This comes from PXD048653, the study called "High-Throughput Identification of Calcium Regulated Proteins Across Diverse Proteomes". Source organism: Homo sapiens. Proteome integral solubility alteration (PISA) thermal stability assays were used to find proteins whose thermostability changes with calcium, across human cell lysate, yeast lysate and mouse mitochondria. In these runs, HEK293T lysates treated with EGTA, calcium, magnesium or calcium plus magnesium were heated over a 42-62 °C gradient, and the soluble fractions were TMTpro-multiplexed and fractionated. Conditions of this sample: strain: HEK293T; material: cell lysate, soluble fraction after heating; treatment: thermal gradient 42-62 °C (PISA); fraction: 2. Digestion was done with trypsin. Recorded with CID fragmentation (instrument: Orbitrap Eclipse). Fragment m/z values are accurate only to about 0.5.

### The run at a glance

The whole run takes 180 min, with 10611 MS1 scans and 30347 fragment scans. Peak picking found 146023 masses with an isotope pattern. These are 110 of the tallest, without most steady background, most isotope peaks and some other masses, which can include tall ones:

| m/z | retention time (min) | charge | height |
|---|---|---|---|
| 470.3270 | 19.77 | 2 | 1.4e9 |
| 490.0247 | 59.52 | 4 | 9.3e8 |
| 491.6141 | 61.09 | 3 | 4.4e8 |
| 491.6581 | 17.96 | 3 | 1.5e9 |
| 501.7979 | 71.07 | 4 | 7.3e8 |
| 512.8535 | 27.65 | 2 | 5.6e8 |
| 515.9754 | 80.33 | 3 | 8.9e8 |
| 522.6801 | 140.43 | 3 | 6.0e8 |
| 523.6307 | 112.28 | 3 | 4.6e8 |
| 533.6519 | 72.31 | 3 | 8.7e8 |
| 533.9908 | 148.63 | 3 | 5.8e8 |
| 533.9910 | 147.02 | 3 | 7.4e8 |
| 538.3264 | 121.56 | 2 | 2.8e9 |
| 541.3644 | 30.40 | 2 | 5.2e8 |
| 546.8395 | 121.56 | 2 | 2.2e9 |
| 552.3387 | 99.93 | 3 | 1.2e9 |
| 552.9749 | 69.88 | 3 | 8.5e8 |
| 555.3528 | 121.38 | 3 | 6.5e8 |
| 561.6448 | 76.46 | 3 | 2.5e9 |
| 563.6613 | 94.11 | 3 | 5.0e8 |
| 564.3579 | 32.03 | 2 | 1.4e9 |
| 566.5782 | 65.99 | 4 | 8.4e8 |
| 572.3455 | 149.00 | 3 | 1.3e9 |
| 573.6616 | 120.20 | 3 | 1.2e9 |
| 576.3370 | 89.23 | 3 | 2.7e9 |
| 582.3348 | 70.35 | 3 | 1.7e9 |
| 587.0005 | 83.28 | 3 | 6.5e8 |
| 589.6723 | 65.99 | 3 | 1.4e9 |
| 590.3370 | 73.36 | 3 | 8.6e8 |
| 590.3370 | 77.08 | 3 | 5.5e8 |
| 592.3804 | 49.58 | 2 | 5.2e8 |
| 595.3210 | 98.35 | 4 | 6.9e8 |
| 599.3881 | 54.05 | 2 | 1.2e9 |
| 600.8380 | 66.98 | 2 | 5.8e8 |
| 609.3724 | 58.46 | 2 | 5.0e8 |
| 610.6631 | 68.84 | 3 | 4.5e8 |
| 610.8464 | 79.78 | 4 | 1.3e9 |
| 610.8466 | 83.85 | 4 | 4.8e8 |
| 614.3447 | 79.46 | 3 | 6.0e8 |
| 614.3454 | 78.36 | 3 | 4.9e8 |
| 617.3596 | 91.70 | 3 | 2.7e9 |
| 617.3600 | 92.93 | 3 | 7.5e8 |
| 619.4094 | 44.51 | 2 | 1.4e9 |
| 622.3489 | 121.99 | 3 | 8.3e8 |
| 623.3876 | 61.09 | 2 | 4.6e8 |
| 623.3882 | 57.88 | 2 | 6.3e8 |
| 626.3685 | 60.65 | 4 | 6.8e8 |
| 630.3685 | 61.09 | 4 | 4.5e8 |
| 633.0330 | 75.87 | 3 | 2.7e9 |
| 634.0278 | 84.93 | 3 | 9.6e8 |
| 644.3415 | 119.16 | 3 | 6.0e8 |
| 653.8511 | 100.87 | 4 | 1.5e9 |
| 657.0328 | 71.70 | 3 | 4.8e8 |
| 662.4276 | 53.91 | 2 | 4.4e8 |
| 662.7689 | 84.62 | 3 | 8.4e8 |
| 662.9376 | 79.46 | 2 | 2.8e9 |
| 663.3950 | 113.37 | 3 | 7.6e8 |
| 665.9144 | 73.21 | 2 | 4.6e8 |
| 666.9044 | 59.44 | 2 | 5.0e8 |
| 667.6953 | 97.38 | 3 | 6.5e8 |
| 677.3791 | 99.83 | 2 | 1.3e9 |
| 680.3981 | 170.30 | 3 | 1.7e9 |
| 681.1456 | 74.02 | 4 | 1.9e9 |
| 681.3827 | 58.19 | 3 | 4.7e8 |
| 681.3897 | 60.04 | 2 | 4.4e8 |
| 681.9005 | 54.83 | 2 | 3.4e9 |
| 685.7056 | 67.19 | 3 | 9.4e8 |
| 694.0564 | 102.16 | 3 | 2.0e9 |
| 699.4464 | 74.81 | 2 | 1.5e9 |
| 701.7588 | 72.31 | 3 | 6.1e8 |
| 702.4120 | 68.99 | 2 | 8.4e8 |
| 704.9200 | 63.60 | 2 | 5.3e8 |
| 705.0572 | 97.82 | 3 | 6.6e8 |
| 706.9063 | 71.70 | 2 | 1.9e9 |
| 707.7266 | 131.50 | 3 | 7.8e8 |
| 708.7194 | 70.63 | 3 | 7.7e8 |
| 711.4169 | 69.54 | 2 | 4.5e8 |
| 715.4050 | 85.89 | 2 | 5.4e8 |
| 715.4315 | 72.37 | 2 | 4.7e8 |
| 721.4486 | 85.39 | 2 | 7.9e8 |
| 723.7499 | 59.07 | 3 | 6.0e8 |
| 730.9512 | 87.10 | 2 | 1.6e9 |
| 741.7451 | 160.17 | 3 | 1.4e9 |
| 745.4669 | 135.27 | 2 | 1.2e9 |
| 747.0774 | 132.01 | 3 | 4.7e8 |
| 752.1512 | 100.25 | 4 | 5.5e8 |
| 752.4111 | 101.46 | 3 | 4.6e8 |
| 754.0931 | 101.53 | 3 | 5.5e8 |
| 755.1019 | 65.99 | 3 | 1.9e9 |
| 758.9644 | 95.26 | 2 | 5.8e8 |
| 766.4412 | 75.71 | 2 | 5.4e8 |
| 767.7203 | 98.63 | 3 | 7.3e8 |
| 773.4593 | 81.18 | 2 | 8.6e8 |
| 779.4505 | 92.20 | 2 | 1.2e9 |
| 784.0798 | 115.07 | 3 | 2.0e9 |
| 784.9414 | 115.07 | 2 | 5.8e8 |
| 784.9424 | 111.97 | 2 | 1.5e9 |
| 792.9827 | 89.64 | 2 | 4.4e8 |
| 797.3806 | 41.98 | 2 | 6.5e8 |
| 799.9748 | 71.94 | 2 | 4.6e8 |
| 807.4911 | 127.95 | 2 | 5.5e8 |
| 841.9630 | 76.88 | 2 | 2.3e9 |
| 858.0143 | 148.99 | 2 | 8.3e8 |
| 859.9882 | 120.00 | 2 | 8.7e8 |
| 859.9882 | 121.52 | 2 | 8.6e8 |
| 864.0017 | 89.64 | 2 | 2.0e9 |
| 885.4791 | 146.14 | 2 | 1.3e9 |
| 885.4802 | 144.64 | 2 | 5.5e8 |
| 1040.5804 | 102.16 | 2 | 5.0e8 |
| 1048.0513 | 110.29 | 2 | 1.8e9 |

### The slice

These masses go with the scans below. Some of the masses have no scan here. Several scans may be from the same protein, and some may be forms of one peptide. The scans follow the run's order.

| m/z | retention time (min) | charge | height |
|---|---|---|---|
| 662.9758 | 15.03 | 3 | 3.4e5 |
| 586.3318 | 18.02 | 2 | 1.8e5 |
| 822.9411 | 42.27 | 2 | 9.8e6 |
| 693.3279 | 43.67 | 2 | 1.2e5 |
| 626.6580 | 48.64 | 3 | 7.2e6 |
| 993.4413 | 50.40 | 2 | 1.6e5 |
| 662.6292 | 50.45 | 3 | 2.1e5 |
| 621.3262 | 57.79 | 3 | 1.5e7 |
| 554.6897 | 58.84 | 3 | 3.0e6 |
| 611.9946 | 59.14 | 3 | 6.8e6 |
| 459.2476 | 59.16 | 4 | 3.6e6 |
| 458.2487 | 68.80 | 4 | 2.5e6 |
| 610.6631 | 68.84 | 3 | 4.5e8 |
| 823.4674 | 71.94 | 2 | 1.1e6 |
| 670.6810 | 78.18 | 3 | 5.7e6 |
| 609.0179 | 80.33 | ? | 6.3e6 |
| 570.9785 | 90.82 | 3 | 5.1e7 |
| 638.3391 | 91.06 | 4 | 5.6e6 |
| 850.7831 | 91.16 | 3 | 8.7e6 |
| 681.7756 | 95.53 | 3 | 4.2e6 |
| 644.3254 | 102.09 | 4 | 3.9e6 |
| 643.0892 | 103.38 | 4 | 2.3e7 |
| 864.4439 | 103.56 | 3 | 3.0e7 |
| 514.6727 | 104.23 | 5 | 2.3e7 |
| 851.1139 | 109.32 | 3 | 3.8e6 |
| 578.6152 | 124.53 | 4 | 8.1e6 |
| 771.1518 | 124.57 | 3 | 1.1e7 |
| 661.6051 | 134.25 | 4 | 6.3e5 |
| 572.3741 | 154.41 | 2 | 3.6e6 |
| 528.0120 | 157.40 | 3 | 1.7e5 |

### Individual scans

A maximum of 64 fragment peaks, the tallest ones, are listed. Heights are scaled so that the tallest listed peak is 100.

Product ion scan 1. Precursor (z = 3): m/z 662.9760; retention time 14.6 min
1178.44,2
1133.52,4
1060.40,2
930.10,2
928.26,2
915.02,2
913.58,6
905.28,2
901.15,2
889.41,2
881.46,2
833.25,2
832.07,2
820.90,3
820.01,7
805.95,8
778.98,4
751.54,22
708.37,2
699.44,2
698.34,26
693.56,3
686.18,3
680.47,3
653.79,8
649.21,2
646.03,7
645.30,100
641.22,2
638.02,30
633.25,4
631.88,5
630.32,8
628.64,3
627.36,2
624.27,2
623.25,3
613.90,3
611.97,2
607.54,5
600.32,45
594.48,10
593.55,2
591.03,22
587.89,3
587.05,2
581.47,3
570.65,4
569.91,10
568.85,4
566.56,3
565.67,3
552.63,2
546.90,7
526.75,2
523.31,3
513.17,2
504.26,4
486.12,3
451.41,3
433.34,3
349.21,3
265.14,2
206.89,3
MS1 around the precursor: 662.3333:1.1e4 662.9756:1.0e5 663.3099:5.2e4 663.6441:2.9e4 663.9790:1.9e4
Ion assignments: 349.21 (y3 +C(cam)LG) | 486.12 (y4 +H) | 698.34 (y6 +PD) | 587.89 (b7^2+) | 645.30 (b8^2+ +D) | 751.54 (b10^2+ +PD) | 820.01 (b11^2+ +H) | 600.32 (b12^3+ +C(cam)) | 638.02 (b13^3+ +L) | 594.48 (b12-18^3+)
Peptide call: (tmtpro)-ERPQETEDPDHC(cam)LG (0.99)

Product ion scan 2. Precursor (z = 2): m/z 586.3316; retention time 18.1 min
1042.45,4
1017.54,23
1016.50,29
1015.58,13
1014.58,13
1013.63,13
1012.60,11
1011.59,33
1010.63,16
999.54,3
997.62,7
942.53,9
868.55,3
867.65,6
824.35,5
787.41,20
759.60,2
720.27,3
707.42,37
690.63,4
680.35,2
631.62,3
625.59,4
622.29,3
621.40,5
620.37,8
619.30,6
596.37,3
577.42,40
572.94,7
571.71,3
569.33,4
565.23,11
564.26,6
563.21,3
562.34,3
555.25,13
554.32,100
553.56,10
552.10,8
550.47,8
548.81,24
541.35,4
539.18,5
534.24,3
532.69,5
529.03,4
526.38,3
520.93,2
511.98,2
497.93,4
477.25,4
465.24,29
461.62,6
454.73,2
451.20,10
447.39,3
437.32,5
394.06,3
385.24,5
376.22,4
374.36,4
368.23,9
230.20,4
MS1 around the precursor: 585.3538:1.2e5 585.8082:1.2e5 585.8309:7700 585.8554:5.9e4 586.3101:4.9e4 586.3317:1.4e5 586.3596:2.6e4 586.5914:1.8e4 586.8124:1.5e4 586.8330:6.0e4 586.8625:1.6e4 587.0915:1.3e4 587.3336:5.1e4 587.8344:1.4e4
Ion assignments: 385.24 (y3 +PLR) | 707.42 (y7) | 465.24 (b1 +(tmtpro)-C(cam)) | 562.34 (b2 +P) | 619.30 (b3 +G) | 787.41 (b5 +PA) | 997.62 (b7 +PL) | 368.23 (y3-17) | 437.32 (a1) | 534.24 (a2) | 577.42 (parent-18^2+)
Peptide call: (tmtpro)-C(cam)PGPAPLR (0.90)

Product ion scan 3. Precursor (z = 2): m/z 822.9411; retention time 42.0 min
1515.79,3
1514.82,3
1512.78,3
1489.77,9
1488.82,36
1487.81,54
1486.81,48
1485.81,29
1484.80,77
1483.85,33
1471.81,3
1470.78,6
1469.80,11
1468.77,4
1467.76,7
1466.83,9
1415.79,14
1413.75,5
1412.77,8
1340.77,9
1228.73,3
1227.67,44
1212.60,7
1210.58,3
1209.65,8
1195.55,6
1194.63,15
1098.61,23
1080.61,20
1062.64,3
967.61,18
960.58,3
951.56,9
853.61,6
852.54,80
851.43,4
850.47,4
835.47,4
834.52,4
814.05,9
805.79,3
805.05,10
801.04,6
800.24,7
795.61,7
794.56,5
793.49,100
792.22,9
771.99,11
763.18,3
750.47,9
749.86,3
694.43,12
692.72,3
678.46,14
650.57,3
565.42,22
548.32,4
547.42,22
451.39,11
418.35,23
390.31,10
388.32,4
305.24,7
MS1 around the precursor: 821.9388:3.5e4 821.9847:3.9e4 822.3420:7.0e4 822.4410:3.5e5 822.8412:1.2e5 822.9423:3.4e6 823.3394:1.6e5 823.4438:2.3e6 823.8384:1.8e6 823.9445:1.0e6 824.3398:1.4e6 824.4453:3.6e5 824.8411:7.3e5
Ion assignments: 451.39 (y1 +K(tmtpro)) | 565.42 (y2 +N) | 694.43 (y3 +E) | 795.61 (y4 +T) | 852.54 (y5 +G) | 967.61 (y6 +D) | 1098.61 (y7 +M) | 1227.67 (y8 +E) | 418.35 (b1 +(tmtpro)-I) | 547.42 (b2 +E) | 678.46 (b3 +M) | 793.49 (b4 +D) | 850.47 (b5 +G) | 951.56 (b6 +T) | 1080.61 (b7 +E) | 1194.63 (b8 +N) | 834.52 (y5-18) | 1209.65 (y8-18) | 1062.64 (b7-18) | 390.31 (a1) | 650.57 (a3) | 814.05 (parent-18^2+) | 794.56 (b4 13C) | 853.61 (y5 13C) | 1195.55 (b8 13C) | 1228.73 (y8 13C)
Peptide call: (tmtpro)-IEMDGTENK(tmtpro) (0.99)

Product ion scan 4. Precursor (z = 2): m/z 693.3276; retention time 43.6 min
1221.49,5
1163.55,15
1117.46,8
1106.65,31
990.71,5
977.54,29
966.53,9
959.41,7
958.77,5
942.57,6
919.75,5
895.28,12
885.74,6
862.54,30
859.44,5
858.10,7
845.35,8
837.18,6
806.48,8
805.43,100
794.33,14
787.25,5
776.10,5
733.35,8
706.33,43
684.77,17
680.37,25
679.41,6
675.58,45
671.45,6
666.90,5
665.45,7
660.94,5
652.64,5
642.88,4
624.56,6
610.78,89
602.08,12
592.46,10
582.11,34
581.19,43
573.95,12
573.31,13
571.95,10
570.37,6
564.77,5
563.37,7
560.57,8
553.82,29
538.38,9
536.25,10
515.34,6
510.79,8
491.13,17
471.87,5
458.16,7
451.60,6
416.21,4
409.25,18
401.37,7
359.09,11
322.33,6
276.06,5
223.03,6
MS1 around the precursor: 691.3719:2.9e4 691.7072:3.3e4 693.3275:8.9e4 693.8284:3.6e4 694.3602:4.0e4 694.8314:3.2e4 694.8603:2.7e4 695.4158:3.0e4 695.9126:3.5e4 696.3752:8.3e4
Ion assignments: 223.03 (y2 +GF) | 409.25 (y4 +EG) | 581.19 (y6 +GD) | 680.37 (y7 +V) | 794.33 (y8 +N) | 895.28 (y9 +T) | 966.53 (y10 +A) | 491.13 (b2 +(tmtpro)-DA) | 592.46 (b3 +T) | 706.33 (b4 +N) | 805.43 (b5 +V) | 862.54 (b6 +G) | 977.54 (b7 +D) | 1106.65 (b8 +E) | 1163.55 (b9 +G) | 563.37 (y6-18) | 845.35 (b6-17) | 959.41 (b7-18) | 806.48 (b5 13C)
Peptide call: (tmtpro)-DATNVGDEGGF (0.99)

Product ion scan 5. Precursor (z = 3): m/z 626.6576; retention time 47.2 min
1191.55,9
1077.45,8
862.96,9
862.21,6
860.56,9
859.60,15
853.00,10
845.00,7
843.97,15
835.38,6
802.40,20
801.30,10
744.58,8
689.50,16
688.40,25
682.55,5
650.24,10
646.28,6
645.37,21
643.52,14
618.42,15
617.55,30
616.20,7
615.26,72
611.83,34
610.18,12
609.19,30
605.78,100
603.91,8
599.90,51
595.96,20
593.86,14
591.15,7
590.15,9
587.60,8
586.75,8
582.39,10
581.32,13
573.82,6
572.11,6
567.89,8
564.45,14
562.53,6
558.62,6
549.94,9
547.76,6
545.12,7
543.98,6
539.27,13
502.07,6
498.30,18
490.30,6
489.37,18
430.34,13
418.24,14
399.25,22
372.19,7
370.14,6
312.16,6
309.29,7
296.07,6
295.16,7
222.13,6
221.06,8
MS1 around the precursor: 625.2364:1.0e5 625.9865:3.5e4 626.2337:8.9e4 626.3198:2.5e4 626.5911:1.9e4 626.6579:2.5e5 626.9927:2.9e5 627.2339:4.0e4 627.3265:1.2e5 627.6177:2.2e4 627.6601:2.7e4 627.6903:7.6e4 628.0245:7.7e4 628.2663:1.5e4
Ion assignments: 312.16 (y2 +HR) | 399.25 (y3 +S) | 498.30 (y4 +V) | 645.37 (y5 +M(ox)) | 744.58 (y6 +V) | 801.30 (y7 +G) | 595.96 (y10^2+ +NGW(diox)) | 418.24 (b1 +(tmtpro)-L) | 489.37 (b2 +A) | 688.40 (b4 +QA) | 802.40 (b5 +N) | 859.60 (b6 +G) | 1077.45 (b7 +W(diox)) | 567.89 (b8^2+ +G) | 295.16 (y2-17) | 586.75 (y10-18^2+) | 617.55 (b9^2+ or b3) | 490.30 (b2 13C) | 646.28 (y5 13C) | 860.56 (b6 13C)
Peptide call: (tmtpro)-LAQANGW(diox)GVM(ox)VSHR (0.90)

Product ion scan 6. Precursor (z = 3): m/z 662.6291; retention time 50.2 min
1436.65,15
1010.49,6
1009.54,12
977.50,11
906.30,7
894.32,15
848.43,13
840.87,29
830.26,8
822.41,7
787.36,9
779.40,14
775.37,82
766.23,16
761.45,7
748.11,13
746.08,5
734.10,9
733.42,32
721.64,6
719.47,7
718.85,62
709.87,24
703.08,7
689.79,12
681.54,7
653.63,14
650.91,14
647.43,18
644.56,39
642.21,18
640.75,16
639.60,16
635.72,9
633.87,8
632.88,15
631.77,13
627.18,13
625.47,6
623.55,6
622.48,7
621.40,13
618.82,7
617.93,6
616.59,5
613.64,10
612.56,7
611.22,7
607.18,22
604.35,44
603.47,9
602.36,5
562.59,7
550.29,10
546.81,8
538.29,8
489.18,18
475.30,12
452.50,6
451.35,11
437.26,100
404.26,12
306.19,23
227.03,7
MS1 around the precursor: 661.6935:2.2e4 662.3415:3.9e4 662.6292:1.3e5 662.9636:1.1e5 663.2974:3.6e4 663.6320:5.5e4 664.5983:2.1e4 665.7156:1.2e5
Ion assignments: 306.19 (y2 +MR) | 437.26 (y3 +M) | 550.29 (y4 +I) | 607.18 (y5 +G) | 779.40 (y7 +DG) | 894.32 (y8 +D) | 1009.54 (y9 +D) | 627.18 (y11^2+ +DE) | 404.26 (b1 +(tmtpro)-V) | 475.30 (b2 +A) | 733.42 (b4 +EE) | 848.43 (b5 +D) | 977.50 (b6 +E) | 546.81 (b7^2+ +D) | 1436.65 (b11) | 718.85 (b11^2+) | 775.37 (b12^2+ +I) | 840.87 (b13^2+ +M) | 906.30 (b14^2+ +M) | 761.45 (y7-18) | 681.54 (b10-18^2+) | 709.87 (b11-18^2+) | 604.35 (b3 or b8^2+) | 1010.49 (y9 13C)
Peptide call: (tmtpro)-VAEEDEDDDGGIMMR (0.99)

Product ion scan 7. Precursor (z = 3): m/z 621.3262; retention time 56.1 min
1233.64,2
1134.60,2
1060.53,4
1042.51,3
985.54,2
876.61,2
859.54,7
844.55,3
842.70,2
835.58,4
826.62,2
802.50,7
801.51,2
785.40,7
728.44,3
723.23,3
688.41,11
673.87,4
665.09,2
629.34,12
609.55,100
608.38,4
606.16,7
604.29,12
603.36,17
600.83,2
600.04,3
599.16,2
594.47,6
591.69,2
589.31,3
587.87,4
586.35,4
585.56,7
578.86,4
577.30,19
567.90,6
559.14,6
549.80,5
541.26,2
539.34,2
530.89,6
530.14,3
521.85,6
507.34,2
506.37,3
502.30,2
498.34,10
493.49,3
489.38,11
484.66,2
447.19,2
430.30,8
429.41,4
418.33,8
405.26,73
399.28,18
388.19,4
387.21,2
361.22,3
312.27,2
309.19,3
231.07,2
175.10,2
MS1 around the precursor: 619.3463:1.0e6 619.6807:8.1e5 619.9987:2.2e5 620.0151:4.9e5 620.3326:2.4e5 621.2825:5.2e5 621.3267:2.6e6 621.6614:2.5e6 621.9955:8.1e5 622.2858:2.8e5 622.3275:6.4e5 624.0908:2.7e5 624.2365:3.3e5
Compared with scan 5, this peptide measures about 15.99 Da lighter. Recurring here: scan 5's b2, b4, b5, b6, b8^2+, y2, y3 and y4. Shifted by that mass, divided by the ion's charge: scan 5's y5 to 629.34, y6 to 728.44, y7 to 785.40, y10^2+ to 587.87.
Ion assignments: 175.10 (y1 +R) | 312.27 (y2 +H) | 399.28 (y3 +S) | 498.34 (y4 +V) | 629.34 (y5 +M) | 728.44 (y6 +V) | 785.40 (y7 +G) | 1060.53 (y9 +GW(diox)) | 587.87 (y10^2+ +N) | 418.33 (b1 +(tmtpro)-L) | 489.38 (b2 +A) | 688.41 (b4 +QA) | 802.50 (b5 +N) | 859.54 (b6 +G) | 430.30 (b6^2+) | 539.34 (b7^2+ +W(diox)) | 1134.60 (b8 +G) | 567.90 (b8^2+) | 1233.64 (b9 +V) | 844.55 (b13^2+) | 1042.51 (y9-18) | 608.38 (b9-18^2+) | 673.87 (b10-18^2+)
Peptide call: (tmtpro)-LAQANGW(diox)GVMVSHR (0.90)

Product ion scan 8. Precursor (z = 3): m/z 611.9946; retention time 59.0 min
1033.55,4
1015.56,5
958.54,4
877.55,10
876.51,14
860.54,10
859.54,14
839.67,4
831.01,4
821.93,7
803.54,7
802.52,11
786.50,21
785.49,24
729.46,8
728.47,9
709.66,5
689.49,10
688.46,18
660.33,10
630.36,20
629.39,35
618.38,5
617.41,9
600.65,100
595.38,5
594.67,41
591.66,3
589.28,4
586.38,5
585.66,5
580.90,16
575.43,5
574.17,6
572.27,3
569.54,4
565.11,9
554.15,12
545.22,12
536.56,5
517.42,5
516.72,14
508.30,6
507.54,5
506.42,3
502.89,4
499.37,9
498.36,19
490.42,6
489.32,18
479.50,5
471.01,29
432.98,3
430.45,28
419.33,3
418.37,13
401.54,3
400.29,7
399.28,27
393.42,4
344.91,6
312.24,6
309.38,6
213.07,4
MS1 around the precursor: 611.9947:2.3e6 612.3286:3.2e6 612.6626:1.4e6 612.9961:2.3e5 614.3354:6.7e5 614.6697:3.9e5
Compared with scan 7, the neutral mass is about 27.99 Da lighter. Shared peaks include scan 7's b6, b6^2+, y2, y3, y4, y5, y6 and y7. Shifted by that mass, divided by the ion's charge: that scan's b8^2+ to 554.15.
Ion assignments: 312.24 (y2 +HR) | 399.28 (y3 +S) | 498.36 (y4 +V) | 629.39 (y5 +M) | 728.47 (y6 +V) | 785.49 (y7 +G) | 393.42 (y7^2+) | 418.37 (b1 +(tmtpro)-L) | 489.32 (b2 +A) | 617.41 (b3 +Q) | 688.46 (b4 +A) | 802.52 (b5 +N) | 859.54 (b6 +G) | 430.45 (b6^2+) | 554.15 (b8^2+ +W(kyn)G) | 958.54 (y8-17) | 1015.56 (y9-17) | 594.67 (b9-18^2+) | 400.29 (y3 13C) | 419.33 (b1 13C) | 490.42 (b2 13C) | 689.49 (b4 13C)
Peptide call: (tmtpro)-LAQANGW(kyn)GVMVSHR (0.90)

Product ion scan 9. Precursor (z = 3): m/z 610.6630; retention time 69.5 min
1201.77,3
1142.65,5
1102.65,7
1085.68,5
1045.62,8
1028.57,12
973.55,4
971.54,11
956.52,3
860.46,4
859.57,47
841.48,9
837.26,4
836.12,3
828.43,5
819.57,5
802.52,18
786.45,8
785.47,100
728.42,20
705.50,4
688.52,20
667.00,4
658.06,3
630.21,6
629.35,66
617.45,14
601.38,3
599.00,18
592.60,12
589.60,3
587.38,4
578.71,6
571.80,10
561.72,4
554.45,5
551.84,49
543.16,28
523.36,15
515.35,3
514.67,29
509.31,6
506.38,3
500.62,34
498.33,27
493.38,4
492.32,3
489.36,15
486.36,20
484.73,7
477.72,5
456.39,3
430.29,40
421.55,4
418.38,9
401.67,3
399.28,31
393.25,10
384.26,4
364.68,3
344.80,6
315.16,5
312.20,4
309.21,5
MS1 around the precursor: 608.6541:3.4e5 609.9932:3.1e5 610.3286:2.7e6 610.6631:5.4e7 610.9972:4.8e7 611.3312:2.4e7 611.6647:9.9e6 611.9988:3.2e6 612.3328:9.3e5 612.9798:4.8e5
Relative to scan 8, the neutral mass is about 3.99 Da lighter. Recurring here: that scan's b6^2+, y2, y3, y4, y5, y6, y7 and y7^2+. Moved by the same mass, divided by the ion's charge: scan 8's b8^2+ to 551.84.
Ion assignments: 312.20 (y2 +HR) | 399.28 (y3 +S) | 498.33 (y4 +V) | 629.35 (y5 +M) | 728.42 (y6 +V) | 785.47 (y7 +G) | 393.25 (y7^2+) | 971.54 (y8 +W) | 486.36 (y8^2+) | 1028.57 (y9 +G) | 1142.65 (y10 +N) | 571.80 (y10^2+) | 418.38 (b1 +(tmtpro)-L) | 489.36 (b2 +A) | 617.45 (b3 +Q) | 688.52 (b4 +A) | 802.52 (b5 +N) | 859.57 (b6 +G) | 430.29 (b6^2+) | 1045.62 (b7 +W) | 523.36 (b7^2+) | 1102.65 (b8 +G) | 551.84 (b8^2+) | 1201.77 (b9 +V) | 601.38 (b9^2+) | 667.00 (b10^2+ +M) | 828.43 (b13^2+ +VSH) | 841.48 (b6-18) | 592.60 (b9-18^2+) | 514.67 (y9^2+ or b7-18^2+) | 630.21 (y5 13C) | 786.45 (y7 13C) | 860.46 (b6 13C)
Peptide call: (tmtpro)-LAQANGWGVMVSHR (0.99)

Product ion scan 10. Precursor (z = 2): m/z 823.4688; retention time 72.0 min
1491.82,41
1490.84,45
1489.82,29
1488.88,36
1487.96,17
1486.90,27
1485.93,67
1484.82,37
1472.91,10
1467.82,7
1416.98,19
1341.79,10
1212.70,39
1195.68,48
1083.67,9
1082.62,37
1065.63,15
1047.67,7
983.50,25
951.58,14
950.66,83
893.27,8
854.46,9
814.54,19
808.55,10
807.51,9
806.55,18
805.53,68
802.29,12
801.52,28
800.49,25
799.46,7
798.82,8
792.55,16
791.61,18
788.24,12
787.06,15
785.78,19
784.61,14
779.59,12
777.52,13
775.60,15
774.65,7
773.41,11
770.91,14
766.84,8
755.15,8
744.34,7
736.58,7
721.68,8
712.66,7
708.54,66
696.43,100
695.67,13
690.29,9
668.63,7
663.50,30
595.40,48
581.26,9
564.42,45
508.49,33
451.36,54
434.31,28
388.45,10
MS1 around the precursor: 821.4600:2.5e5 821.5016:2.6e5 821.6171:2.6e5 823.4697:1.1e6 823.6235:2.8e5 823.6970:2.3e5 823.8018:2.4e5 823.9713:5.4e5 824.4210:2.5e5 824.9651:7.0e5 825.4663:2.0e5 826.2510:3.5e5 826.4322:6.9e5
Ion assignments: 451.36 (y1 +K(tmtpro)) | 564.42 (y2 +L) | 663.50 (y3 +V) | 792.55 (y4 +E) | 950.66 (y6 +GT) | 1065.63 (y7 +D) | 1212.70 (y8 +F) | 434.31 (b1 +(tmtpro)-E) | 581.26 (b2 +F) | 696.43 (b3 +D) | 854.46 (b5 +GT) | 983.50 (b6 +E) | 1082.62 (b7 +V) | 1195.68 (b8 +L) | 775.60 (y4-17) | 1047.67 (y7-18) | 814.54 (parent-18^2+) | 951.58 (y6 13C) | 1083.67 (b7 13C)
Peptide call: (tmtpro)-EFDGTEVLK(tmtpro) (0.99)

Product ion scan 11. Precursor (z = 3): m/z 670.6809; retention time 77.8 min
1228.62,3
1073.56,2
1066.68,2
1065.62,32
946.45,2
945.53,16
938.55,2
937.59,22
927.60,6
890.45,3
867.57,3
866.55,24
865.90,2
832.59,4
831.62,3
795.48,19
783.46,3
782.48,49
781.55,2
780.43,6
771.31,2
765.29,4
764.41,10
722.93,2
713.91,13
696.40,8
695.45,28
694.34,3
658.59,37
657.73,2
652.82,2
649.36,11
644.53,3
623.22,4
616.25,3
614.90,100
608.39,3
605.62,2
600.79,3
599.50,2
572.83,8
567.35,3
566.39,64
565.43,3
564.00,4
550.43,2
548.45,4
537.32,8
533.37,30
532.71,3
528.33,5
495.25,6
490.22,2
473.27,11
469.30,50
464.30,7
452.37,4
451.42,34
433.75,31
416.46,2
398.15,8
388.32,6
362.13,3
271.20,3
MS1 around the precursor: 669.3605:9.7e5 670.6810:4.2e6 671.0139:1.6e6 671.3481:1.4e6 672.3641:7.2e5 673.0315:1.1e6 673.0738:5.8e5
Ion assignments: 451.42 (y1 +K(tmtpro)) | 566.39 (y2 +D) | 695.45 (y3 +E) | 782.48 (y4 +S) | 945.53 (y5 +Y) | 473.27 (y5^2+) | 1073.56 (y6 +Q) | 537.32 (y6^2+) | 572.83 (y7^2+ +A) | 608.39 (y8^2+ +A) | 795.48 (b4) | 866.55 (b5 +A) | 433.75 (b5^2+) | 937.59 (b6 +A) | 469.30 (b6^2+) | 1065.62 (b7 +Q) | 533.37 (b7^2+) | 1228.62 (b8 +Y) | 614.90 (b8^2+) | 658.59 (b9^2+ +S) | 548.45 (y2-18) | 764.41 (y4-18) | 927.60 (y5-18) | 550.43 (b2-17) | 765.29 (y4-18 13C) | 783.46 (y4 13C) | 867.57 (b5 13C) | 938.55 (b6 13C) | 946.45 (y5 13C) | 1066.68 (b7 13C)
Peptide call: (tmtpro)-FN(deam)EVAAQYSEDK(tmtpro) (0.98)

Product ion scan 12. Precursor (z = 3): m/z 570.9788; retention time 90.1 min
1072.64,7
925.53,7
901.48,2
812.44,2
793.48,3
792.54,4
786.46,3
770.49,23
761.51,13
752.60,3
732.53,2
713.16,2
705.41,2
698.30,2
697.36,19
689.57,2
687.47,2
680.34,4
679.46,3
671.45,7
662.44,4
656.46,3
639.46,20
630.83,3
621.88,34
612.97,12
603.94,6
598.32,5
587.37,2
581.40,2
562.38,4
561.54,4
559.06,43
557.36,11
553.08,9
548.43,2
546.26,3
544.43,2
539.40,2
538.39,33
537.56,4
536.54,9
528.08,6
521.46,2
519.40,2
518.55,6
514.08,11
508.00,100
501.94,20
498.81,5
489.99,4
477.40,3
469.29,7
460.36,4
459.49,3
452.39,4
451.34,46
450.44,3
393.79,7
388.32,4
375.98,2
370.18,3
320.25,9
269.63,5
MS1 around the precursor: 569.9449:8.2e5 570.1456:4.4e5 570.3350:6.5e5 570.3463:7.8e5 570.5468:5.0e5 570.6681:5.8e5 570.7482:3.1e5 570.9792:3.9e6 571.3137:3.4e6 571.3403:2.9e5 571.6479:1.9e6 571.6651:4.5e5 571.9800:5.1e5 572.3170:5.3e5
Ion assignments: 451.34 (y1 +K(tmtpro)) | 538.39 (y2 +S) | 639.46 (y3 +T) | 320.25 (y3^2+) | 786.46 (y4 +F) | 393.79 (y4^2+) | 508.00 (y6^2+ +DL) | 557.36 (y7^2+ +V) | 621.88 (y8^2+ +E) | 671.45 (y9^2+ +V) | 770.49 (y11^2+ +PT) | 370.18 (b4) | 469.29 (b5 +V) | 598.32 (b6 +E) | 697.36 (b7 +V) | 812.44 (b8 +D) | 925.53 (b9 +L) | 1072.64 (b10 +F) | 587.37 (b11^2+ +T) | 630.83 (b12^2+ +S) | 612.97 (y8-18^2+) | 761.51 (y11-18^2+) | 452.39 (y1 13C) | 539.40 (y2 13C) | 698.30 (b7 13C)
Peptide call: GNPTVEVDLFTSK(tmtpro) (0.99)

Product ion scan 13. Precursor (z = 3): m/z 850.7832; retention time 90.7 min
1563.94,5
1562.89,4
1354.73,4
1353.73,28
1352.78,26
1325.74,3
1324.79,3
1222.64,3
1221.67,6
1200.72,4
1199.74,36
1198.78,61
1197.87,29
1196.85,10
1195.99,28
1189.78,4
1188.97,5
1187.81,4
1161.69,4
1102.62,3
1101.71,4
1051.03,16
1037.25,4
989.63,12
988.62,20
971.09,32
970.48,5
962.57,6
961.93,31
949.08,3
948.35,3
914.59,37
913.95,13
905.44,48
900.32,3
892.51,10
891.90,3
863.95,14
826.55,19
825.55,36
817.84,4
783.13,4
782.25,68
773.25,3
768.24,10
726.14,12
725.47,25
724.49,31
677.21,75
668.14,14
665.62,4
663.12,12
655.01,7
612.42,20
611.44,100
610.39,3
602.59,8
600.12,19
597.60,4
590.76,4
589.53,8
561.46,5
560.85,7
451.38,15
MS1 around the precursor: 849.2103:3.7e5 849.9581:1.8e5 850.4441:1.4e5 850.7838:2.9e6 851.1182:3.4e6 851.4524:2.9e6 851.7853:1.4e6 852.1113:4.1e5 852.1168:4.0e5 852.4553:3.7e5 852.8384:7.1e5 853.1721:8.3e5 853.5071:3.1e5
Ion assignments: 451.38 (y1 +K(tmtpro)) | 611.44 (y2 +C(cam)) | 724.49 (y3 +L) | 825.55 (y4 +T) | 988.62 (y5 +Y) | 1101.71 (y6 +L) | 1198.78 (y7 +P) | 600.12 (y7^2+) | 665.62 (y8^2+ +M) | 589.53 (b2 +(tmtpro)-RQ) | 560.85 (b7^2+) | 1221.67 (b8 +T) | 1352.78 (b9 +M) | 677.21 (b9^2+) | 1562.89 (b11 +PL) | 782.25 (b11^2+) | 913.95 (b13^2+ +YT) | 668.14 (b9-18^2+) | 561.46 (a2) | 612.42 (y2 13C) | 826.55 (y4 13C) | 989.63 (y5 13C) | 1199.74 (y7 13C) | 1222.64 (b8 13C) | 1353.73 (b9 13C)
Peptide call: (tmtpro)-RQPSMSETMPLYTLC(cam)K(tmtpro) (0.99)

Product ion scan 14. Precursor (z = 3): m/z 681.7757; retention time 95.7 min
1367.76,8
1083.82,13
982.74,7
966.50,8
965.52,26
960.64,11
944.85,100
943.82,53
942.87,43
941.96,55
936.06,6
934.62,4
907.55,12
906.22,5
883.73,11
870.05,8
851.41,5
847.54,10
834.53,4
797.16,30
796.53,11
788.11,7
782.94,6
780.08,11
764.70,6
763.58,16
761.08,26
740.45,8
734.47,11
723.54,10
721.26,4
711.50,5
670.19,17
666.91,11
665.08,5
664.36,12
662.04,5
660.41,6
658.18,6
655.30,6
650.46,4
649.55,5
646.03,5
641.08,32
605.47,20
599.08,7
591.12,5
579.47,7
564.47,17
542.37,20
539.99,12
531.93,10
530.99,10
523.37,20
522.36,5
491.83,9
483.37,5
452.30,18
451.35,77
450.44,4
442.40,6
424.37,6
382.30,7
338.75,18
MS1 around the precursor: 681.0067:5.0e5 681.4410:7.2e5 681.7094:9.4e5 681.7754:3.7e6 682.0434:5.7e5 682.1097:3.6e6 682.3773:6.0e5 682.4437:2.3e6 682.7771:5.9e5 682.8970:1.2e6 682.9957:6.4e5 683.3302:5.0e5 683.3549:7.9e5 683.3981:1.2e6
Ion assignments: 451.35 (y1 +K(tmtpro)) | 883.73 (y2 +K(tmtpro)) | 442.40 (y2^2+) | 982.74 (y3 +V) | 491.83 (y3^2+) | 1083.82 (y4 +T) | 542.37 (y4^2+) | 599.08 (y5^2+ +I) | 761.08 (y8^2+ +PNL) | 796.53 (y9^2+ +A) | 523.37 (b2 +(tmtpro)-FA) | 734.47 (b4 +PN) | 847.54 (b5 +L) | 960.64 (b6 +I) | 522.36 (b7-18^2+)
Peptide call: (tmtpro)-FAPNLITVK(tmtpro)K(tmtpro) (0.99)

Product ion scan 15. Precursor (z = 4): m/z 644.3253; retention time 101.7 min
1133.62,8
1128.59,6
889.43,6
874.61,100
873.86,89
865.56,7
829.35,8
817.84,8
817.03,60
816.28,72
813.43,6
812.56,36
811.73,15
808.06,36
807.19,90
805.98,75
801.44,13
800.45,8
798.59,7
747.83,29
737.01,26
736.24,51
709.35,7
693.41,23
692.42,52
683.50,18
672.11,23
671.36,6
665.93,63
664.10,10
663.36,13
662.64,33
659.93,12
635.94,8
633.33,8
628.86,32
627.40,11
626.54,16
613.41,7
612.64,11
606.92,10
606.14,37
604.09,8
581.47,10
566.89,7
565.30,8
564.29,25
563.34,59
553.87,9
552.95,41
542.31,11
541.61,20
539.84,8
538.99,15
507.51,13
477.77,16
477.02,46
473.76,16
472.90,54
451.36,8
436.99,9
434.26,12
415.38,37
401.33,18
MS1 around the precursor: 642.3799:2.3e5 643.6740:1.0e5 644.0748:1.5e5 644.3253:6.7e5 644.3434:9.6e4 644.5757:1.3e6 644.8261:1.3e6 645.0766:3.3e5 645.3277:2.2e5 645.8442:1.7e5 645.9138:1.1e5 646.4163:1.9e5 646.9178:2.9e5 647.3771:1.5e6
Ion assignments: 477.02 (y5^2+) | 541.61 (y6^2+ +E) | 606.14 (y7^2+ +E) | 662.64 (y8^2+ +L) | 736.24 (y9^2+ +F) | 816.28 (y10^2+ +C(cam)) | 873.86 (y11^2+ +D) | 671.36 (y13^3+ +EH) | 434.26 (b1 +(tmtpro)-E) | 563.34 (b2 +E) | 692.42 (b3 +E) | 829.35 (b4 +H) | 415.38 (b4^2+) | 472.90 (b5^2+ +D) | 552.95 (b6^2+ +C(cam)) | 626.54 (b7^2+ +F) | 747.83 (b9^2+ +LE) | 811.73 (b10^2+ +E) | 564.29 (b2 13C) | 693.41 (b3 13C)
Peptide call: (tmtpro)-EEEHDC(cam)FLEEIMTK(tmtpro)R (0.99)

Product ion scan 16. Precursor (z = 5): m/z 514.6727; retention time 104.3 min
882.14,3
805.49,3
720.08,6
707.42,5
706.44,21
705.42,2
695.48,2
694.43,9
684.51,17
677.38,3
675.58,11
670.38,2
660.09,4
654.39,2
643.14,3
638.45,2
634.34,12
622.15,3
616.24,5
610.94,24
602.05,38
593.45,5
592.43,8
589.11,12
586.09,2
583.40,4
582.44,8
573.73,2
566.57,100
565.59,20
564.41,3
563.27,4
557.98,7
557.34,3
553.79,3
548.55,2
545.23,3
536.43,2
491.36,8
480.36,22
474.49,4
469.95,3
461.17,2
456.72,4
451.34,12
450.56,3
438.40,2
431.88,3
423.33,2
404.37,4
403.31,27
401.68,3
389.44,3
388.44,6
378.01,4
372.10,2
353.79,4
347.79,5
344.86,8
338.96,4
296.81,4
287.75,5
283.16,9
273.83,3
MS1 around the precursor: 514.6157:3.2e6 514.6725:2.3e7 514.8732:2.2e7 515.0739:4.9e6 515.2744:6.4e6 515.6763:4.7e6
Compared with scan 4, the neutral mass is about 1183.69 Da heavier. The peaks in common include scan 4's b2, b3, b4 and b5.
Ion assignments: 451.34 (y1 +K(tmtpro)) | 565.59 (y2 +N) | 283.16 (y2^2+) | 694.43 (y3 +E) | 566.57 (y7^2+) | 491.36 (b2 +(tmtpro)-DA) | 592.43 (b3 +T) | 706.44 (b4 +N) | 805.49 (b5 +V) | 403.31 (b5^2+) | 610.94 (b10^2+) | 684.51 (b11^2+ +F) | 602.05 (b10-18^2+ or y8^2+) | 675.58 (y9^2+ or b11-18^2+) | 695.48 (y3 13C) | 707.42 (b4 13C)
Peptide call: (tmtpro)-DATNVGDEGGFAPNILENK(tmtpro) (0.99)

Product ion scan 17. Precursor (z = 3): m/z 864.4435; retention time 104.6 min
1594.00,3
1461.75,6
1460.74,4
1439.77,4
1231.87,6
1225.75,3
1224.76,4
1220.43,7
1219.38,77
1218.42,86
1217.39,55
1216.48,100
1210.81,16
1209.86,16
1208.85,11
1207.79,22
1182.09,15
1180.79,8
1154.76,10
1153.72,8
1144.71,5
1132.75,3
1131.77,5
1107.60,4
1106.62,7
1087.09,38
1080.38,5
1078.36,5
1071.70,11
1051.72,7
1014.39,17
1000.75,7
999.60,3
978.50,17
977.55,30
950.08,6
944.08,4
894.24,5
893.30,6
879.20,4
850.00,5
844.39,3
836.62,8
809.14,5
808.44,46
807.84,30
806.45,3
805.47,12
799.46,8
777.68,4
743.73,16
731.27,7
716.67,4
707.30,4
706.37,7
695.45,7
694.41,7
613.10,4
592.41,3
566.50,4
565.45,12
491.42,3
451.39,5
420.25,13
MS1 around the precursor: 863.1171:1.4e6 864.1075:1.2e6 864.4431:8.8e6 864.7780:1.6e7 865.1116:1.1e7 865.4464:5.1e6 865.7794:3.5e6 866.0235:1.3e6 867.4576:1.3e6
Ion assignments: -
Peptide call: unidentified

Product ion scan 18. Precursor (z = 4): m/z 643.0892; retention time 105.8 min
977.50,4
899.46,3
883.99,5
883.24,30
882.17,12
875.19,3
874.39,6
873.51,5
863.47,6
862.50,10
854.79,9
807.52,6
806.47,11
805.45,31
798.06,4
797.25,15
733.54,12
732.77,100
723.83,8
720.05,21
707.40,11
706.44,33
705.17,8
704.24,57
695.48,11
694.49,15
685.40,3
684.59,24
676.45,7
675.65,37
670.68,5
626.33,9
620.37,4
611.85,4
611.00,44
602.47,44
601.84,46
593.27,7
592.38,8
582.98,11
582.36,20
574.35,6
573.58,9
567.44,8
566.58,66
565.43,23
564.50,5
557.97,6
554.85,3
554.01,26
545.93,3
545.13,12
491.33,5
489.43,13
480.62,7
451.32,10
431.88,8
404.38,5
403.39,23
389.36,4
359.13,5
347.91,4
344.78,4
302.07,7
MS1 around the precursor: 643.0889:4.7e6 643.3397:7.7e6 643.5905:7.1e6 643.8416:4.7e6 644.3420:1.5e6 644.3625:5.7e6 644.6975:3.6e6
The same neutral mass as scan 16, in a different charge state, but 2 min later. Shared peaks include that scan's b5, b5^2+, b10^2+, b11^2+, y1, y2, y3 and y7^2+.
Ion assignments: 451.32 (y1 +K(tmtpro)) | 565.43 (y2 +N) | 694.49 (y3 +E) | 566.58 (y7^2+) | 675.65 (y9^2+ +FA) | 704.24 (y10^2+ +G) | 732.77 (y11^2+ +G) | 797.25 (y12^2+ +E) | 854.79 (y13^2+ +D) | 883.24 (y14^2+ +G) | 491.33 (b2 +(tmtpro)-DA) | 592.38 (b3 +T) | 706.44 (b4 +N) | 805.45 (b5 +V) | 403.39 (b5^2+) | 862.50 (b6 +G) | 977.50 (b7 +D) | 554.01 (b8^2+ +E) | 582.36 (b9^2+ +G) | 611.00 (b10^2+ +G) | 684.59 (b11^2+ +F) | 720.05 (b12^2+ +A) | 882.17 (b15^2+ +PNI) | 573.58 (b9-18^2+) | 601.84 (b10-18^2+ or y8^2+) | 707.40 (b4 13C) | 806.47 (b5 13C) | 863.47 (b6 13C)
Peptide call: (tmtpro)-DATNVGDEGGFAPNILENK(tmtpro) (0.99)

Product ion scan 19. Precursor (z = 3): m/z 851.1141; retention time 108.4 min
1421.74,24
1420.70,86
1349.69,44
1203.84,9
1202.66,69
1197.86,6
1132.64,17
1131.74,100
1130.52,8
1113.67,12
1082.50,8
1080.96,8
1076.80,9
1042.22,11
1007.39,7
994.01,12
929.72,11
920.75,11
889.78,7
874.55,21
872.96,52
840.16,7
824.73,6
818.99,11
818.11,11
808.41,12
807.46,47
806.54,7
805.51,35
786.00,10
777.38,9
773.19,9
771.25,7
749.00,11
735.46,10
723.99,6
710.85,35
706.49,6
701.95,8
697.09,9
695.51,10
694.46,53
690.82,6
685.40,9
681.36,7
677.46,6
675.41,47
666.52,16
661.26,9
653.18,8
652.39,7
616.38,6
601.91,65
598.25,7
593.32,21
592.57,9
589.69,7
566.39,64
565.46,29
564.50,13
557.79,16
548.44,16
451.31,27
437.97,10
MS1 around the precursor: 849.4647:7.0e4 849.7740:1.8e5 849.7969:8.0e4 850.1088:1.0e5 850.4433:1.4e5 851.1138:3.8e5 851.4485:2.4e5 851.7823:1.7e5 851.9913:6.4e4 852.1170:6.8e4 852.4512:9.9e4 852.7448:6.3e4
Ion assignments: 451.31 (y1 +K(tmtpro)) | 565.46 (y2 +N) | 694.46 (y3 +E) | 807.46 (y4 +L) | 1131.74 (y7 +PNI) | 566.39 (y7^2+) | 592.57 (b3 +(tmtpro)-DAT) | 706.49 (b4 +N) | 805.51 (b5 +V) | 601.91 (b10^2+) | 1420.70 (b12 +FA) | 710.85 (b12^2+) | 872.96 (b15^2+ +PNI) | 929.72 (b16^2+ +L) | 994.01 (b17^2+ +E) | 548.44 (y2-17) | 677.46 (y3-17) | 1113.67 (y7-18) | 701.95 (b12-18^2+) | 1042.22 (b18-18^2+) | 564.50 (b9-18^2+ or a3) | 666.52 (b11-18^2+ or y9-18^2+) | 675.41 (y9^2+ or b11^2+) | 920.75 (y5 or b16-18^2+) | 1202.66 (y8 or b10) | 1349.69 (b11 or y9) | 695.51 (y3 13C) | 806.54 (b5 13C) | 808.41 (y4 13C) | 1132.64 (y7 13C) | 1421.74 (b12 13C)
Peptide call: (tmtpro)-DATNVGD(-h2o)EGGFAPNILENK(tmtpro) (0.50); alternatively (tmtpro)-DATNVGDE(-h2o)GGFAPNILENK(tmtpro) (0.20)
These differ only in where the modification sits.

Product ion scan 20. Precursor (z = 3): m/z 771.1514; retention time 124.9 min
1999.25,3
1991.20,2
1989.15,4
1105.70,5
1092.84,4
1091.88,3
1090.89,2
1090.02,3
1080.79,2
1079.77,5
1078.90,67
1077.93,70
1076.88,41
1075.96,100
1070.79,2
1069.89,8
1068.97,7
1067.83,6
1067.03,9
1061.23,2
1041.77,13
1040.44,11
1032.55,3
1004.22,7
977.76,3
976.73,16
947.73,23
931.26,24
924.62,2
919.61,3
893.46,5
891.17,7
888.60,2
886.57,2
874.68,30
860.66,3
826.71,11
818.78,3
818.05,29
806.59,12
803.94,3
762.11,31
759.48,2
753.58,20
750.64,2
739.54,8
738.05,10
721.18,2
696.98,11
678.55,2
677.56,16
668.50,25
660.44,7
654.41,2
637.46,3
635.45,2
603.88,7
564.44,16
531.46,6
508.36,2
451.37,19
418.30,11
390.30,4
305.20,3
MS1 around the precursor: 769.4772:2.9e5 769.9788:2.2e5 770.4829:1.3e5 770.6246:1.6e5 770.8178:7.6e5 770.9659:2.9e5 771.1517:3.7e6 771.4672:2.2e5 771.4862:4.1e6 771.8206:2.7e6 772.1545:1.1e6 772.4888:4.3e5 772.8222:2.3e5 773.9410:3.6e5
Ion assignments: 451.37 (y1 +K(tmtpro)) | 564.44 (y2 +L) | 677.56 (y3 +L) | 806.59 (y4 +E) | 919.61 (y5 +L) | 976.73 (y6 +G) | 1105.70 (y7 +E) | 826.71 (y9^2+ +NK(tmtpro)) | 891.17 (y10^2+ +E) | 947.73 (y11^2+ +L) | 418.30 (b1 +(tmtpro)-I) | 531.46 (b2 +L) | 660.44 (b3 +E) | 603.88 (b5^2+ +NK(tmtpro)) | 668.50 (b6^2+ +E) | 696.98 (b7^2+ +G) | 753.58 (b8^2+ +L) | 874.68 (b10^2+ +EL) | 931.26 (b11^2+ +L) | 390.30 (a1) | 678.55 (y3 13C) | 977.76 (y6 13C)
Peptide call: (tmtpro)-ILENK(tmtpro)EGLELLK(tmtpro) (0.99)

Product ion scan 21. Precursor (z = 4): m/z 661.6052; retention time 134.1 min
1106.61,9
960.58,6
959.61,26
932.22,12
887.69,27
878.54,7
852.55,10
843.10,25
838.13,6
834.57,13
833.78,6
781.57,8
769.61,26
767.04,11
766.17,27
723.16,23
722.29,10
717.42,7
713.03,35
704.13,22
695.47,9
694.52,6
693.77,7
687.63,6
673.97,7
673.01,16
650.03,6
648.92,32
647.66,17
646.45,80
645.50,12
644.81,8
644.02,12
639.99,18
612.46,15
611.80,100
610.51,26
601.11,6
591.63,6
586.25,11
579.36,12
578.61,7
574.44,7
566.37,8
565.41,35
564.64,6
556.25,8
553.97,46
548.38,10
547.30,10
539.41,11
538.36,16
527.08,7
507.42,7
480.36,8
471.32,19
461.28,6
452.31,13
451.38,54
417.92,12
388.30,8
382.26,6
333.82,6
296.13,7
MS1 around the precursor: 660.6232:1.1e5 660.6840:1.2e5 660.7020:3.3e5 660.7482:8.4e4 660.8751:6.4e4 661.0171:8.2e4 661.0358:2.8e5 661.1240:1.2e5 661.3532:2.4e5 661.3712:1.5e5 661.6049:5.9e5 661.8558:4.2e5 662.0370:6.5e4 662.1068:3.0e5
Ion assignments: 451.38 (y1 +K(tmtpro)) | 565.41 (y2 +N) | 333.82 (y3^2+ +T) | 781.57 (y4 +D) | 852.55 (y5 +A) | 527.08 (y7^2+ +TV) | 591.63 (y8^2+ +E) | 648.92 (y9^2+ +D) | 713.03 (y10^2+ +Q) | 769.61 (y11^2+ +L) | 843.10 (y12^2+ +F) | 547.30 (b2 +(tmtpro)-LE) | 646.45 (b3 +V) | 959.61 (b6 +PSE) | 1106.61 (b7 +F) | 553.97 (b7^2+) | 932.22 (b14^2+) | 548.38 (y2-17) | 639.99 (y9-18^2+) | 723.16 (b10-18^2+) | 838.13 (b12-18^2+) | 887.69 (b13-18^2+) | 452.31 (y1 13C) | 566.37 (y2 13C) | 960.58 (b6 13C)
Peptide call: (tmtpro)-LEVPSEFLQDETVADTNK(tmtpro) (0.99)

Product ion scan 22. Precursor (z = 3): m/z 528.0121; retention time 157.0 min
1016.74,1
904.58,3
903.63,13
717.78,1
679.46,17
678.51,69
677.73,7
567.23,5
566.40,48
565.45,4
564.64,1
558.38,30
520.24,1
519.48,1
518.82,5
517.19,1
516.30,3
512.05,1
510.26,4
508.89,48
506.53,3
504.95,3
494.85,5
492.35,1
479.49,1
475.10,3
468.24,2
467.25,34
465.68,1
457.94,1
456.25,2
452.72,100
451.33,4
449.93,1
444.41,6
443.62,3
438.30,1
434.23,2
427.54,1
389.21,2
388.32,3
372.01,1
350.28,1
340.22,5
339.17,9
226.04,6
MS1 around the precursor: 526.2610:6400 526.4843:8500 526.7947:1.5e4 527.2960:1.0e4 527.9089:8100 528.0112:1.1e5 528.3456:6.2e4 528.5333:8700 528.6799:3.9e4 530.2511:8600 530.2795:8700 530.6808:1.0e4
Ion assignments: 451.33 (y1 +K(tmtpro)) | 677.73 (y3 +LI) | 339.17 (y3^2+) | 903.63 (y5 +II) | 452.72 (y5^2+) | 565.45 (b2 +(tmtpro)-M(ox)L) | 904.58 (y5 13C)
Peptide call: (tmtpro)-M(ox)LNIILIK(tmtpro) (0.90)

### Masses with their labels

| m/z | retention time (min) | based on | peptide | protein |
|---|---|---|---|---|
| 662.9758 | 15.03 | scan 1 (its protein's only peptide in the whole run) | (tmtpro)-ERPQETEDPDHC(cam)LG | THTPA (rests on one peptide) |
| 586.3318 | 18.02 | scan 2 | (tmtpro)-C(cam)PGPAPLR | CTDP1 |
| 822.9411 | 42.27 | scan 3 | (tmtpro)-IEMDGTENK(tmtpro) | ENO1 |
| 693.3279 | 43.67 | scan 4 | (tmtpro)-DATNVGDEGGF | ENO1 (or a close relative) |
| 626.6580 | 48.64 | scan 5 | (tmtpro)-LAQANGW(diox)GVM(ox)VSHR | ENO1 |
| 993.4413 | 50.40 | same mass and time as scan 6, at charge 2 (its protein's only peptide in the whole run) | (tmtpro)-VAEEDEDDDGGIMMR | SLC9A1 (rests on one peptide) |
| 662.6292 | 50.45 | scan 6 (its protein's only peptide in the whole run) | (tmtpro)-VAEEDEDDDGGIMMR | SLC9A1 (rests on one peptide) |
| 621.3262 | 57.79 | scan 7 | (tmtpro)-LAQANGW(diox)GVMVSHR | ENO1 |
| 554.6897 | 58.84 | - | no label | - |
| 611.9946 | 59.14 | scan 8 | (tmtpro)-LAQANGW(kyn)GVMVSHR | ENO1 |
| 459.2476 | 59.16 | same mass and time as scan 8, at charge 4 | (tmtpro)-LAQANGW(kyn)GVMVSHR | ENO1 |
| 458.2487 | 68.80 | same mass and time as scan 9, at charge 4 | (tmtpro)-LAQANGWGVMVSHR | ENO1 |
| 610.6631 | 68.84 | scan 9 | (tmtpro)-LAQANGWGVMVSHR | ENO1 |
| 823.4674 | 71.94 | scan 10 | (tmtpro)-EFDGTEVLK(tmtpro) | IFT81 |
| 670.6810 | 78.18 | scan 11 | (tmtpro)-FN(deam)EVAAQYSEDK(tmtpro) | PIN4 |
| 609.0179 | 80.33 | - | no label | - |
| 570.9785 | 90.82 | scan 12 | GNPTVEVDLFTSK(tmtpro) | ENO1 |
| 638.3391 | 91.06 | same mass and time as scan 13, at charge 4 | (tmtpro)-RQPSMSETMPLYTLC(cam)K(tmtpro) | CTDP1 |
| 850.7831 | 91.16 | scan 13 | (tmtpro)-RQPSMSETMPLYTLC(cam)K(tmtpro) | CTDP1 |
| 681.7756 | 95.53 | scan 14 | (tmtpro)-FAPNLITVK(tmtpro)K(tmtpro) | CTDP1 |
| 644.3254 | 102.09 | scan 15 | (tmtpro)-EEEHDC(cam)FLEEIMTK(tmtpro)R | IMPDH2 |
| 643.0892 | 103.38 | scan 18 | (tmtpro)-DATNVGDEGGFAPNILENK(tmtpro) | ENO1 |
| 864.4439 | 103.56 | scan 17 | no label | - |
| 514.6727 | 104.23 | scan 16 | (tmtpro)-DATNVGDEGGFAPNILENK(tmtpro) | ENO1 |
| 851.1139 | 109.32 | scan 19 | (tmtpro)-DATNVGD(-h2o)EGGFAPNILENK(tmtpro) (only a guess) | ENO1, if the peptide is right |
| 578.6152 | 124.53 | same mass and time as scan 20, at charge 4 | (tmtpro)-ILENK(tmtpro)EGLELLK(tmtpro) | ENO1 |
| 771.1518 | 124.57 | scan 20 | (tmtpro)-ILENK(tmtpro)EGLELLK(tmtpro) | ENO1 |
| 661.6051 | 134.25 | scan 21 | (tmtpro)-LEVPSEFLQDETVADTNK(tmtpro) | IFT81 |
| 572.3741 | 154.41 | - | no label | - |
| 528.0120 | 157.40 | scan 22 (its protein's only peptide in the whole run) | (tmtpro)-M(ox)LNIILIK(tmtpro) | WSB1 (rests on one peptide) |

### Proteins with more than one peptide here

- Scans 2, 13 and 14: 3 peptides of RNA polymerase II subunit A C-terminal domain phosphatase (CTDP1, Q9Y5B0). These scans cover residues 24-31, 310-319 and 836-851 of its 961 residues.
- Scans 3, 4, 5, 7, 8, 9, 12, 16, 18 and 20: 6 peptides of Alpha-enolase (ENO1, P06733). These scans cover residues 16-28, 95-103, 203-228 and 359-372 of its 434 residues. 1 of the peptides could also come from a close relative. Scan 19 may belong here too.
- Scans 10 and 21: 2 peptides of Intraflagellar transport protein 81 homolog (IFT81, Q8WYA0). These scans cover residues 125-142 and 385-393 of its 676 residues.